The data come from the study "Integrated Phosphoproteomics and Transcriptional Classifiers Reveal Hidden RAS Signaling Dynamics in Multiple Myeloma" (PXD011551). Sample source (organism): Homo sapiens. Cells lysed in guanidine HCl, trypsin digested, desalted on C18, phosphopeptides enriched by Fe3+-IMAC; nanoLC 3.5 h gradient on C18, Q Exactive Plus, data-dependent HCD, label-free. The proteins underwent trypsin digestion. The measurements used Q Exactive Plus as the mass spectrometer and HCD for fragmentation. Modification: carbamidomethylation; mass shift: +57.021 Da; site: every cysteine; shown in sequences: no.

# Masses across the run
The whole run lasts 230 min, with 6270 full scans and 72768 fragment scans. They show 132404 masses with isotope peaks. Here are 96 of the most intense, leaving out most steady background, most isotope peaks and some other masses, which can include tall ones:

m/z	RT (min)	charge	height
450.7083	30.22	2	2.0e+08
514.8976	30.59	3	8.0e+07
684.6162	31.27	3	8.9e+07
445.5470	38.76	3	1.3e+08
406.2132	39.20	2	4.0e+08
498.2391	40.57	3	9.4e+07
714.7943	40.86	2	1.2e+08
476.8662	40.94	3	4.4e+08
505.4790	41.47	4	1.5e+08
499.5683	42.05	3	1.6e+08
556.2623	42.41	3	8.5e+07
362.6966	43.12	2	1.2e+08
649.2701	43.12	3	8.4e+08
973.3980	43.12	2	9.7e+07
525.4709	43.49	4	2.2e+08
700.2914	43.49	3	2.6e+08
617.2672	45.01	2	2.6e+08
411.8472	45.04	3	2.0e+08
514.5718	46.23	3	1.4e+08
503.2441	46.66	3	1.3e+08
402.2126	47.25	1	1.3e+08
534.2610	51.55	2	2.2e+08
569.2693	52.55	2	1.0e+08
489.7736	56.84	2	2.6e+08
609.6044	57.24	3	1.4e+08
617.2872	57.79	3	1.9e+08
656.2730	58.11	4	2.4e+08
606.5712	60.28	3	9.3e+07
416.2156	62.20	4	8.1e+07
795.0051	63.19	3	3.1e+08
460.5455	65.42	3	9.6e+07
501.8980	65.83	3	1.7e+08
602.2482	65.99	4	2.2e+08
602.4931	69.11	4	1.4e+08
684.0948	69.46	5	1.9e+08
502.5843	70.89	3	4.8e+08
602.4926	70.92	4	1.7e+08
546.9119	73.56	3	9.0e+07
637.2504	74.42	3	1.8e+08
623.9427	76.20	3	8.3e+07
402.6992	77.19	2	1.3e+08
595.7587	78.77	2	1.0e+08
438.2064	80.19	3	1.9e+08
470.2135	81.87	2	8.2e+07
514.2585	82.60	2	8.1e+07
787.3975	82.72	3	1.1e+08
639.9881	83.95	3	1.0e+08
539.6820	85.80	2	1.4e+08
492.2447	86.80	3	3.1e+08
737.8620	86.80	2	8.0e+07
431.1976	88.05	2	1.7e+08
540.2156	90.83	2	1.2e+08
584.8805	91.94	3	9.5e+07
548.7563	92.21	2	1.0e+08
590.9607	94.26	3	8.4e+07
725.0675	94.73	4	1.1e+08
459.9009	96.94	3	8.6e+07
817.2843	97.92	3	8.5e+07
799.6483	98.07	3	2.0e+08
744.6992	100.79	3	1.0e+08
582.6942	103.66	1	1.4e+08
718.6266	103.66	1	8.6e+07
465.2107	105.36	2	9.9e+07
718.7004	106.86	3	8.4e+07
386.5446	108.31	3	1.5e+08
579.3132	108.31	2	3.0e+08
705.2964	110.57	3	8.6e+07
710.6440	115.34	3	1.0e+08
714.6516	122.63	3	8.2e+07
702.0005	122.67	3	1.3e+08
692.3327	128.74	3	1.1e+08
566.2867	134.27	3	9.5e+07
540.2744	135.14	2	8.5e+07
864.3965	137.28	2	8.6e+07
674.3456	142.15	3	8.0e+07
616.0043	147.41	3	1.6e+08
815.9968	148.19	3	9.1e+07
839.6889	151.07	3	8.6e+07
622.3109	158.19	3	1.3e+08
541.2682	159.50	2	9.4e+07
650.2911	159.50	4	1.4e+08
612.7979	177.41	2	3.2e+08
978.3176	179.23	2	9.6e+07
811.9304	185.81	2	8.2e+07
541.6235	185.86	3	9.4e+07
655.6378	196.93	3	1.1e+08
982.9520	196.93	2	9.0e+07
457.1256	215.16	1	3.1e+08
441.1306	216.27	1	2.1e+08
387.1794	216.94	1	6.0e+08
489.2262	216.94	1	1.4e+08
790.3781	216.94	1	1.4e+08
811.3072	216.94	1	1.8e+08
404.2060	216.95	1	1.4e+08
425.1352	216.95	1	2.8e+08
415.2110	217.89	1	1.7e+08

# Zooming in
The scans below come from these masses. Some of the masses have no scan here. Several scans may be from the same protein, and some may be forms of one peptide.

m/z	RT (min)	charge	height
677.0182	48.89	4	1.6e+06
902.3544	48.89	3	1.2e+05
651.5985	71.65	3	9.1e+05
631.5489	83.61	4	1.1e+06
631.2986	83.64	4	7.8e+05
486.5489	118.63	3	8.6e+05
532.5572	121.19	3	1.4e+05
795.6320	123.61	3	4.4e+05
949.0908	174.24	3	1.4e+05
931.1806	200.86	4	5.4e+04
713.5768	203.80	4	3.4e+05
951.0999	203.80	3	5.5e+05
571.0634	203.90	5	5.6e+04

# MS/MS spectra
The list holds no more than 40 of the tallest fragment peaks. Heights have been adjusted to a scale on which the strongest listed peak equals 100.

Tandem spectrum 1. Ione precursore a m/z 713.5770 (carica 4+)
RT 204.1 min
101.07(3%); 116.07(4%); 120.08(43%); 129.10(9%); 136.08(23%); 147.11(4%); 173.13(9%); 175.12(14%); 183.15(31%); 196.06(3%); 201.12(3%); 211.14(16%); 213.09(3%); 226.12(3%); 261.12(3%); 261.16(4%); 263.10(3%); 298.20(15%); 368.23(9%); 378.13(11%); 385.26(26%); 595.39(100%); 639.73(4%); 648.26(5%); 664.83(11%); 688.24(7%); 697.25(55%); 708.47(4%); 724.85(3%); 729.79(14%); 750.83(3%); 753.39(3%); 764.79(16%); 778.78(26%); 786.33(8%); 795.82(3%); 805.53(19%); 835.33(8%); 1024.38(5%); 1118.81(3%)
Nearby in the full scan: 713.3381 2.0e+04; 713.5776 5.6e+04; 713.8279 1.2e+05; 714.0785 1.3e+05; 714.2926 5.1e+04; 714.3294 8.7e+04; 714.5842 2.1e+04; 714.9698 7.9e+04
Call: TVHRDS(+79.97)EEEDDYLFDDPLPIPLR
Estimated confidence: probable
Alternatives: T(+79.97)VHRDSEEEDDYLFDDPLPIPLR (outside chance)
The doubt is over which residue is modified.
Protein: Protein artemis (DCLRE1C, Q96SD1)
Ion assignments under the best match: {"y1": 175.12, "y3": 385.26, "y5": 595.39, "y5 2+": 298.20, "y6": 708.47, "y7": 805.53, "b2": 201.12, "b10 2+": 639.73, "b11 2+": 697.25, "b12 2+": 778.78, "b13 2+": 835.33, "y3-NH3": 368.23, "b11-H3PO4 2+": 648.26, "b11-H2O 2+": 688.24, "b12-H3PO4 2+": 729.79, "b13-H3PO4 2+": 786.33, "a2": 173.13, "int. PL-CO": 183.15, "int. PL": 211.14, "int. DP": 213.09, "int. LF": 261.16, "int. FD": 263.10, "int. FDD": 378.13, "imm(F)": 120.08, "imm(Y)": 136.08}

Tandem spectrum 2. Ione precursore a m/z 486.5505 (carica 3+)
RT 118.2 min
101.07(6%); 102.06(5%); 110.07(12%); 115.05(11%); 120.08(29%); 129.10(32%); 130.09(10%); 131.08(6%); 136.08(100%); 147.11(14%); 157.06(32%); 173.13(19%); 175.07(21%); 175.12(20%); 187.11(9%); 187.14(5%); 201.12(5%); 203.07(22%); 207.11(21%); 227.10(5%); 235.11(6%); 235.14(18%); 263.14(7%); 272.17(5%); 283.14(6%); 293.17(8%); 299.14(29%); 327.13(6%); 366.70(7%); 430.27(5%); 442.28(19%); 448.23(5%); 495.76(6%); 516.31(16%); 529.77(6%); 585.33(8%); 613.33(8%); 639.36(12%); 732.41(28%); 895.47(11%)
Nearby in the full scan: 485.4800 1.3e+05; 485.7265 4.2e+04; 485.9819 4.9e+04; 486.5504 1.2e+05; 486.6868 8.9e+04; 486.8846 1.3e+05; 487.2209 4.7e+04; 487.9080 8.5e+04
Call: SDVYYFS(+79.97)PSGKK
Estimated confidence: secure
Protein: Methyl-CpG-binding domain protein 2 (MBD2, Q9UBB5)
Ion assignments: {"y1": 147.11, "y5": 516.31, "b2": 203.07, "y1-H2O": 129.10, "y1-NH3": 130.09, "y6-H3PO4": 585.33, "y6-H3PO4 2+": 293.17, "y7-H3PO4": 732.41, "y7-H3PO4 2+": 366.70, "y8-H3PO4": 895.47, "y8-H3PO4 2+": 448.23, "y9-H3PO4 2+": 529.77, "a2": 175.07, "int. VY-CO": 235.14, "int. VY": 263.14, "int. YY-CO": 299.14, "int. YY": 327.13, "imm(F)": 120.08, "imm(Y)": 136.08}

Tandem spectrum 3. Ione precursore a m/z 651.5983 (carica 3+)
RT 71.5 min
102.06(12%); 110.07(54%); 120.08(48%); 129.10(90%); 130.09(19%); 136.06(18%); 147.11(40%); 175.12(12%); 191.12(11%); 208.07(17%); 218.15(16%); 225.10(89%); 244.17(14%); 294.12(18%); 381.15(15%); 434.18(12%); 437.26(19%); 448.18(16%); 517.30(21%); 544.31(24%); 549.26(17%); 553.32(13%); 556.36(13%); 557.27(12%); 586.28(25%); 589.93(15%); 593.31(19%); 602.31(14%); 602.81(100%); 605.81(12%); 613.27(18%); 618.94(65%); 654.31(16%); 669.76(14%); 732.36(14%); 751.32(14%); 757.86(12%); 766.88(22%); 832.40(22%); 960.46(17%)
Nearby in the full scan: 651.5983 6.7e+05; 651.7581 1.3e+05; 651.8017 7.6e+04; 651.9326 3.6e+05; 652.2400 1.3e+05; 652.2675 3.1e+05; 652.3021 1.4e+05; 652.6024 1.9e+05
Call: SHS(+79.97)SPS(+79.97)LHQDEAPTTAK
Estimated confidence: favoured
Alternatives: SHS(+79.97)S(+79.97)PSLHQDEAPTTAK (outside chance); SHSS(+79.97)PS(+79.97)LHQDEAPTTAK (outside chance)
The doubt is over which residue is modified.
Protein: PH and SEC7 domain-containing protein 4 (PSD4, Q8NDX1)
Ion assignments under the best match: {"y1": 147.11, "y2": 218.15, "y5": 517.30, "y8": 832.40, "y9": 960.46, "y10 2+": 549.26, "y11 2+": 605.81, "b2": 225.10, "y1-H2O": 129.10, "y1-NH3": 130.09, "y14-H3PO4 2+": 732.36, "b3-H3PO4": 294.12, "b4-H3PO4": 381.15, "b8-H3PO4 2+": 448.18, "b12-H3PO4 2+": 669.76, "parent-H3PO4 3+": 618.94, "imm(E)": 102.06, "imm(H)": 110.07}

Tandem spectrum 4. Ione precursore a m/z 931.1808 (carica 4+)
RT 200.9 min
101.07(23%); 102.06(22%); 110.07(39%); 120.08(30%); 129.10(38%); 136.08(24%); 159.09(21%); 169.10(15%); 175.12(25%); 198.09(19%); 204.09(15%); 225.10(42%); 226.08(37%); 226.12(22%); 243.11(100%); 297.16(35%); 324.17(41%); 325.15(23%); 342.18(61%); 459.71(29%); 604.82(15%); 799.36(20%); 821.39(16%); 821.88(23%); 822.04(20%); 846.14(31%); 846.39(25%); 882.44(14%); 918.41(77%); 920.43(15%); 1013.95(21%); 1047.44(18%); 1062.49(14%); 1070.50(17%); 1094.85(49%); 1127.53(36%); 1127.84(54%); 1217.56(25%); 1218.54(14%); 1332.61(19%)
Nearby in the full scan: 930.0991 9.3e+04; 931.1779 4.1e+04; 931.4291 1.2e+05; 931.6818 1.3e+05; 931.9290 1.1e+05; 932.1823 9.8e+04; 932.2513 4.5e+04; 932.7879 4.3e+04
Call: QNVPPWGS(+79.97)GVELTHLGSWVHQDGLEPCQEQTR
Estimated confidence: favoured
Alternatives: QNVPPWGSGVELT(+79.97)HLGSWVHQDGLEPCQEQTR (outside chance)
The doubt is over which residue is modified.
Protein: PH and SEC7 domain-containing protein 4 (PSD4, Q8NDX1)
Ion assignments under the best match: {"y1": 175.12, "y7": 918.41, "y7 2+": 459.71, "y8": 1047.44, "y10": 1217.56, "y13 2+": 799.36, "y17 2+": 1013.95, "y18 2+": 1070.50, "b2": 243.11, "b3": 342.18, "b17 2+": 920.43, "b2-H2O": 225.10, "b2-NH3": 226.08, "b3-H2O": 324.17, "b3-NH3": 325.15, "a1": 101.07, "imm(E)": 102.06, "imm(H)": 110.07, "imm(W)": 159.09}

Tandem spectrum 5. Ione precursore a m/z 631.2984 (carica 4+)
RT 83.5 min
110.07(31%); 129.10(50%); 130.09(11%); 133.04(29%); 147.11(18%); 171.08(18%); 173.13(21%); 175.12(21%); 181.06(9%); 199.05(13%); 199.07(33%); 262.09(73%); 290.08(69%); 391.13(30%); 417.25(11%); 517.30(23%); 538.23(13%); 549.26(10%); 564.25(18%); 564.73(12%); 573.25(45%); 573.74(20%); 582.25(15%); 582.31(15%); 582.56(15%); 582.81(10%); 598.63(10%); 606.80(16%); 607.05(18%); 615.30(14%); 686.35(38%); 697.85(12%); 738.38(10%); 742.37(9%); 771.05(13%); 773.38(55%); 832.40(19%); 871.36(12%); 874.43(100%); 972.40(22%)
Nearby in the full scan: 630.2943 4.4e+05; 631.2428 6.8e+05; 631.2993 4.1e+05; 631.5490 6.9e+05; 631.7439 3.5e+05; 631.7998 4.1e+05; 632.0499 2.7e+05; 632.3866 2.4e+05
Call: LS(+79.97)LKKSHSS(+79.97)PSLHQDEAPTTAK
Estimated confidence: outside chance
Alternatives: LSLKKS(+79.97)HSS(+79.97)PSLHQDEAPTTAK (outside chance); LSLKKSHS(+79.97)S(+79.97)PSLHQDEAPTTAK (outside chance)
The doubt is over which residue is modified.
Protein: PH and SEC7 domain-containing protein 4 (PSD4, Q8NDX1), if the peptide is right
Ion assignments under the best match: {"y1": 147.11, "y5": 517.30, "y8": 832.40, "y10 2+": 549.26, "y13 2+": 697.85, "y1-H2O": 129.10, "y1-NH3": 130.09, "parent-H3PO4 4+": 606.80, "imm(H)": 110.07, "parent-H3PO4 4+ M+1": 607.05}

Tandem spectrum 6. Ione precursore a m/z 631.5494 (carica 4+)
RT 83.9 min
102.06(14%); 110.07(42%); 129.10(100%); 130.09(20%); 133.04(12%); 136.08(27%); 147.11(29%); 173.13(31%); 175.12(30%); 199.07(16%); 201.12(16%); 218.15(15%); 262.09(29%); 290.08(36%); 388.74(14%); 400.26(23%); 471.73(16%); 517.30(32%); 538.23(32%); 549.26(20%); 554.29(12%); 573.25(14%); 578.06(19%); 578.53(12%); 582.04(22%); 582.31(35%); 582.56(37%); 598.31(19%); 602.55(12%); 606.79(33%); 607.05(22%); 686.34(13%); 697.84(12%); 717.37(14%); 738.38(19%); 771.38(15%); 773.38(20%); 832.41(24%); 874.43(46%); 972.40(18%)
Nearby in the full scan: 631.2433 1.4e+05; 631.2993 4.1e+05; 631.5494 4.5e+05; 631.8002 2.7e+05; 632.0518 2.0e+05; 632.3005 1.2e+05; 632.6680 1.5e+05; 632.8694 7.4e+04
Call: LSLKKS(+79.97)HSS(+79.97)PSLHQDEAPTTAK at M+1
Estimated confidence: uncertain
Alternatives: LSLKKSHS(+79.97)S(+79.97)PSLHQDEAPTTAK at M+1 (outside chance); LSLKKS(+79.97)HS(+79.97)SPSLHQDEAPTTAK at M+1 (outside chance)
The doubt is over which residue is modified.
Protein: PH and SEC7 domain-containing protein 4 (PSD4, Q8NDX1), if the peptide is right
Ion assignments under the best match: {"y1": 147.11, "y2": 218.15, "y5": 517.30, "y7": 717.37, "y8": 832.41, "y10 2+": 549.26, "b2": 201.12, "y1-H2O": 129.10, "y1-NH3": 130.09, "y9-H2O 2+": 471.73, "b7-H3PO4 2+": 388.74, "a2": 173.13, "imm(E)": 102.06, "imm(H)": 110.07}

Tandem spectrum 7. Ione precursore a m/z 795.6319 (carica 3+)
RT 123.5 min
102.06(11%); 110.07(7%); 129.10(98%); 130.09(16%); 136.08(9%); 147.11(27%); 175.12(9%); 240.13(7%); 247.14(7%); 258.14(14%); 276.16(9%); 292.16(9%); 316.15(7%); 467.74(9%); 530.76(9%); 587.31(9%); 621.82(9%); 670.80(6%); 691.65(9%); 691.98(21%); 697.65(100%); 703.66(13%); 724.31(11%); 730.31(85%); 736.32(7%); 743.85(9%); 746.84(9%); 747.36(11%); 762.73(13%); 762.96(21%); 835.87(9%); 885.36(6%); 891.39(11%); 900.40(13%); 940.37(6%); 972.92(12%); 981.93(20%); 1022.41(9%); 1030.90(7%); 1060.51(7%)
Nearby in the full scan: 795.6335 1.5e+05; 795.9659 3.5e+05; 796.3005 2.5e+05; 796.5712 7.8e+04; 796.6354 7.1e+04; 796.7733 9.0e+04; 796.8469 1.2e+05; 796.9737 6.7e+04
Call: KYES(+79.97)DEDS(+79.97)LGS(+79.97)SGRVCVEK
Estimated confidence: favoured
Alternatives: KYES(+79.97)DEDS(+79.97)LGSS(+79.97)GRVCVEK (outside chance)
The doubt is over which residue is modified.
Protein: Eukaryotic elongation factor 2 kinase (EEF2K, O00418), if the peptide is right
Ion assignments under the best match: {"y1": 147.11, "y2": 276.16, "y8 2+": 467.74, "b2": 292.16, "y1-H2O": 129.10, "y1-NH3": 130.09, "y2-H2O": 258.14, "y10-H3PO4": 1060.51, "y10-H3PO4 2+": 530.76, "y11-H3PO4 2+": 587.31, "y12-H3PO4 2+": 670.80, "parent-H3PO4 3+": 762.96, "imm(E)": 102.06, "imm(Y)": 136.08}

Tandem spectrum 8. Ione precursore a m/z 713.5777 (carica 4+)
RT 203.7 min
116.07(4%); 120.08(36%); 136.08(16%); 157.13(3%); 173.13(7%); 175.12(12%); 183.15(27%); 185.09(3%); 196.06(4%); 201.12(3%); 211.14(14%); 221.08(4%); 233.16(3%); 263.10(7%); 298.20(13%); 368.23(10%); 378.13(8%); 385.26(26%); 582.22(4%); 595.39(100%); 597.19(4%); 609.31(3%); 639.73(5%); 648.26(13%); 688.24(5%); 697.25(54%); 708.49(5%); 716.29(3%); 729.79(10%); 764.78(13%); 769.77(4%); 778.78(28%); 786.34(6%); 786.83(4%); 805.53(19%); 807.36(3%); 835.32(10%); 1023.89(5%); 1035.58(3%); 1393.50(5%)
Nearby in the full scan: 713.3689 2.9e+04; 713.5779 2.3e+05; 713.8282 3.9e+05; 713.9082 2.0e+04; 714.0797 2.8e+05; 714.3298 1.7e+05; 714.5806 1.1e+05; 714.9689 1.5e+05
The same precursor as scan 1 and at about the same time. Recurring here: that scan's b11 2+, b12 2+, b13 2+, y1, y3, y5, y5 2+ and y7.
Call: TVHRDS(+79.97)EEEDDYLFDDPLPIPLR
Estimated confidence: secure
Protein: Protein artemis (DCLRE1C, Q96SD1)
Ion assignments: {"y1": 175.12, "y3": 385.26, "y5": 595.39, "y5 2+": 298.20, "y7": 805.53, "y9": 1035.58, "b2": 201.12, "b5": 609.31, "b9 2+": 582.22, "b10 2+": 639.73, "b11": 1393.50, "b11 2+": 697.25, "b12 2+": 778.78, "b13 2+": 835.32, "b16 2+": 1023.89, "y3-NH3": 368.23, "b11-H3PO4 2+": 648.26, "b11-H2O 2+": 688.24, "b12-H3PO4 2+": 729.79, "b12-H2O 2+": 769.77, "b13-H3PO4 2+": 786.34, "a2": 173.13, "int. PL-CO": 183.15, "int. PL": 211.14, "int. FD": 263.10, "int. FDD": 378.13, "imm(F)": 120.08, "imm(Y)": 136.08}

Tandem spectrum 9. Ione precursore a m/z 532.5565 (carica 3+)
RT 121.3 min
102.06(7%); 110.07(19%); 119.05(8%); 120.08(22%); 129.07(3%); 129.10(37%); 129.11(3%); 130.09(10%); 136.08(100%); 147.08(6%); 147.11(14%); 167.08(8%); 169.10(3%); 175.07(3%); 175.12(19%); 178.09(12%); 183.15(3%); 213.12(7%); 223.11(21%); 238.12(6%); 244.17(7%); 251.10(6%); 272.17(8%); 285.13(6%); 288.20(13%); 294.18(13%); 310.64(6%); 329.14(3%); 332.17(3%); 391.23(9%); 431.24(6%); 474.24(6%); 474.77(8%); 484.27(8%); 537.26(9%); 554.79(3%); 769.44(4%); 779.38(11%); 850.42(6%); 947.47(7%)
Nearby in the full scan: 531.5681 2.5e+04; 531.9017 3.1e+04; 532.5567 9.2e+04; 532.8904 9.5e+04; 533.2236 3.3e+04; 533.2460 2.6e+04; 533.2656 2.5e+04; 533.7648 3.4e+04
Call: YSSSGS(+79.97)PANSFHFK
Estimated confidence: probable
Protein: Eukaryotic elongation factor 2 kinase (EEF2K, O00418)
Ion assignments: {"y1": 147.11, "y2": 294.18, "y3": 431.24, "y6": 779.38, "y7": 850.42, "y8": 947.47, "y8 2+": 474.24, "b2": 251.10, "y1-H2O": 129.10, "y1-NH3": 130.09, "y10-H3PO4 2+": 537.26, "a2": 223.11, "int. SS-CO": 147.08, "int. PA": 169.10, "int. SS": 175.07, "int. FH": 285.13, "imm(H)": 110.07, "imm(F)": 120.08, "imm(Y)": 136.08}

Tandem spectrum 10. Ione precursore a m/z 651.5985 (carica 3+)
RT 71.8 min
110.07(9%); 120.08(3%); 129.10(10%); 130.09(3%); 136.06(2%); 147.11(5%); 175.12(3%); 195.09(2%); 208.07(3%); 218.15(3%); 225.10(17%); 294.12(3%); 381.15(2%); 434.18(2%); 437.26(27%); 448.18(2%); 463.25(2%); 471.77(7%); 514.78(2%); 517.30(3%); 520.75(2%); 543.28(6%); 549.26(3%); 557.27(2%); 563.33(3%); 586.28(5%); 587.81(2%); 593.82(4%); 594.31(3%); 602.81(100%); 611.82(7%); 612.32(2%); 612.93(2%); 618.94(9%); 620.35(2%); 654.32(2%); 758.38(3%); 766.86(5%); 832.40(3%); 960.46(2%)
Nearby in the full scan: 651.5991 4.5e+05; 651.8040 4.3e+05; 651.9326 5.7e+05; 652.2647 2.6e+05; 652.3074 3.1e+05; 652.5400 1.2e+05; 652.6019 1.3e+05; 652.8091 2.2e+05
Call: SHS(+79.97)SPS(+79.97)LHQDEAPTTAK
Estimated confidence: uncertain
Alternatives: SHSS(+79.97)PS(+79.97)LHQDEAPTTAK (uncertain); SHS(+79.97)S(+79.97)PSLHQDEAPTTAK (outside chance)
The doubt is over which residue is modified.
Protein: PH and SEC7 domain-containing protein 4 (PSD4, Q8NDX1)
Ion assignments under the best match: {"y1": 147.11, "y2": 218.15, "y5": 517.30, "y8": 832.40, "y9": 960.46, "y10 2+": 549.26, "b2": 225.10, "y1-H2O": 129.10, "y1-NH3": 130.09, "b3-H3PO4": 294.12, "b4-H3PO4": 381.15, "b8-H3PO4 2+": 448.18, "parent-H3PO4 3+": 618.94, "imm(H)": 110.07}

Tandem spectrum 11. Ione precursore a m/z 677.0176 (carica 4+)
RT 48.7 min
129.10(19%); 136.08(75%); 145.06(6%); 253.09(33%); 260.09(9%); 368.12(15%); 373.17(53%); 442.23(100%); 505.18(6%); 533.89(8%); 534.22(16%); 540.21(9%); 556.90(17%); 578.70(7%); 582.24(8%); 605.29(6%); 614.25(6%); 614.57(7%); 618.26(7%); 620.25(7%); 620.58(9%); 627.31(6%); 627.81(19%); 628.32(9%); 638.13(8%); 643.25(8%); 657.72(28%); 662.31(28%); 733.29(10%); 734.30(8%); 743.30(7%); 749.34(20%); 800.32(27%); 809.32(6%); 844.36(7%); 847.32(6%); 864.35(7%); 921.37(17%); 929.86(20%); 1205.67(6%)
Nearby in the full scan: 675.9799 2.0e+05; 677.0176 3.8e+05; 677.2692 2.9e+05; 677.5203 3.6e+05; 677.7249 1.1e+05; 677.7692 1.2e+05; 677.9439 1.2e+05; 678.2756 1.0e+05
Call: DHDHLDNHRESENSGDSGYPS(+79.97)EK
Estimated confidence: secure
Protein: Eukaryotic elongation factor 2 kinase (EEF2K, O00418)
Ion assignments: {"y4": 540.21, "y19 3+": 734.30, "b2": 253.09, "b3": 368.12, "b4": 505.18, "b5": 618.26, "b6": 733.29, "b7": 847.32, "b12 2+": 743.30, "b13 2+": 800.32, "b13 3+": 533.89, "b16 2+": 929.86, "b16 3+": 620.25, "y1-H2O": 129.10, "y4-H3PO4": 442.23, "y5-H3PO4": 605.29, "y6-H3PO4": 662.31, "y7-H3PO4": 749.34, "b16-NH3 2+": 921.37, "int. SG": 145.06, "int. SGD": 260.09, "imm(Y)": 136.08, "b16 3+ M+1": 620.58}

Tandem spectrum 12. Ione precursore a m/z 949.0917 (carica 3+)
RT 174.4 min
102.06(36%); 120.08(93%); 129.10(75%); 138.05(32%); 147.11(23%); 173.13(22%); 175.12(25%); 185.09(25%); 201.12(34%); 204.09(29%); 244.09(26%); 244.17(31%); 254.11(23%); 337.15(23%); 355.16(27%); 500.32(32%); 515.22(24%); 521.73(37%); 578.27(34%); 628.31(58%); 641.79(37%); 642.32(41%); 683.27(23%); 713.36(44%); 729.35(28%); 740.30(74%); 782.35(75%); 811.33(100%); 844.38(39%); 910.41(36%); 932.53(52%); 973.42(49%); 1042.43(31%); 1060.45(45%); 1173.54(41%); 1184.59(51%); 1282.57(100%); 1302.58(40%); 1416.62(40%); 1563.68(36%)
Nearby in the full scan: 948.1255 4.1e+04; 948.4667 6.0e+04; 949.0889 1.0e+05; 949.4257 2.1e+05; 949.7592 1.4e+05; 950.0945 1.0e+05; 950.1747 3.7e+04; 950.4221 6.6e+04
Call: RNDEITDESLENFPSSTVAGGSQS(+79.97)PK
Estimated confidence: probable
Alternatives: RNDEITDESLENFPSSTVAGGS(+79.97)QSPK (outside chance)
The doubt is over which residue is modified.
Protein: Protein artemis (DCLRE1C, Q96SD1)
Ion assignments under the best match: {"y1": 147.11, "y2": 244.17, "y6": 683.27, "y7": 740.30, "y8": 811.33, "y9": 910.41, "y13": 1282.57, "y13 2+": 641.79, "b4": 515.22, "b5": 628.31, "b6": 729.35, "b7": 844.38, "b8": 973.42, "b9": 1060.45, "b10": 1173.54, "b11": 1302.58, "b12": 1416.62, "b13": 1563.68, "b13 2+": 782.35, "y1-H2O": 129.10, "y7-H3PO4": 642.32, "y8-H3PO4": 713.36, "y13-H3PO4": 1184.59, "b9-H2O": 1042.43, "b9-H2O 2+": 521.73, "b10-H2O 2+": 578.27, "int. SL-CO": 173.13, "int. PS": 185.09, "int. SL": 201.12, "int. EN": 244.09, "imm(E)": 102.06, "imm(F)": 120.08}

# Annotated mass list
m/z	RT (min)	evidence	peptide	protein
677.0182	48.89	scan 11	DHDHLDNHRESENSGDSGYPS(+79.97)EK	EEF2K
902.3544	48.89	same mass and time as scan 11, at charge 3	DHDHLDNHRESENSGDSGYPS(+79.97)EK	EEF2K
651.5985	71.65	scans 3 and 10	SHS(+79.97)SPS(+79.97)LHQDEAPTTAK (site uncertain)	PSD4
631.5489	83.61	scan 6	LSLKKS(+79.97)HSS(+79.97)PSLHQDEAPTTAK at M+1 (only a guess)	PSD4, if the peptide is right
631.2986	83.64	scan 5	LS(+79.97)LKKSHSS(+79.97)PSLHQDEAPTTAK (only a guess)	PSD4, if the peptide is right
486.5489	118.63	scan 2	SDVYYFS(+79.97)PSGKK	MBD2
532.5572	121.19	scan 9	YSSSGS(+79.97)PANSFHFK	EEF2K
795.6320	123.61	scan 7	KYES(+79.97)DEDS(+79.97)LGS(+79.97)SGRVCVEK (uncertain)	EEF2K, if the peptide is right
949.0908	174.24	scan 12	RNDEITDESLENFPSSTVAGGSQS(+79.97)PK (site uncertain)	DCLRE1C
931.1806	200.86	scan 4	QNVPPWGS(+79.97)GVELTHLGSWVHQDGLEPCQEQTR (site uncertain)	PSD4
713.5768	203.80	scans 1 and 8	TVHRDS(+79.97)EEEDDYLFDDPLPIPLR	DCLRE1C
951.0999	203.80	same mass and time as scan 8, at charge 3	TVHRDS(+79.97)EEEDDYLFDDPLPIPLR	DCLRE1C
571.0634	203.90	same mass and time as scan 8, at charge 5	TVHRDS(+79.97)EEEDDYLFDDPLPIPLR	DCLRE1C

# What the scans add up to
- Scans 1, 8 and 12: 2 peptides of Protein artemis (DCLRE1C, Q96SD1). These scans cover residues 380-402 and 495-520 of its 692 residues.
- Scans 3, 4 and 10: 2 peptides of PH and SEC7 domain-containing protein 4 (PSD4, Q8NDX1). These scans cover residues 61-92 and 1017-1033 of its 1056 residues. Scans 5 and 6 may belong here too.
- Scans 9 and 11: 2 peptides of Eukaryotic elongation factor 2 kinase (EEF2K, O00418). These scans cover residues 69-82 and 425-447 of its 725 residues. Scan 7 may belong here too.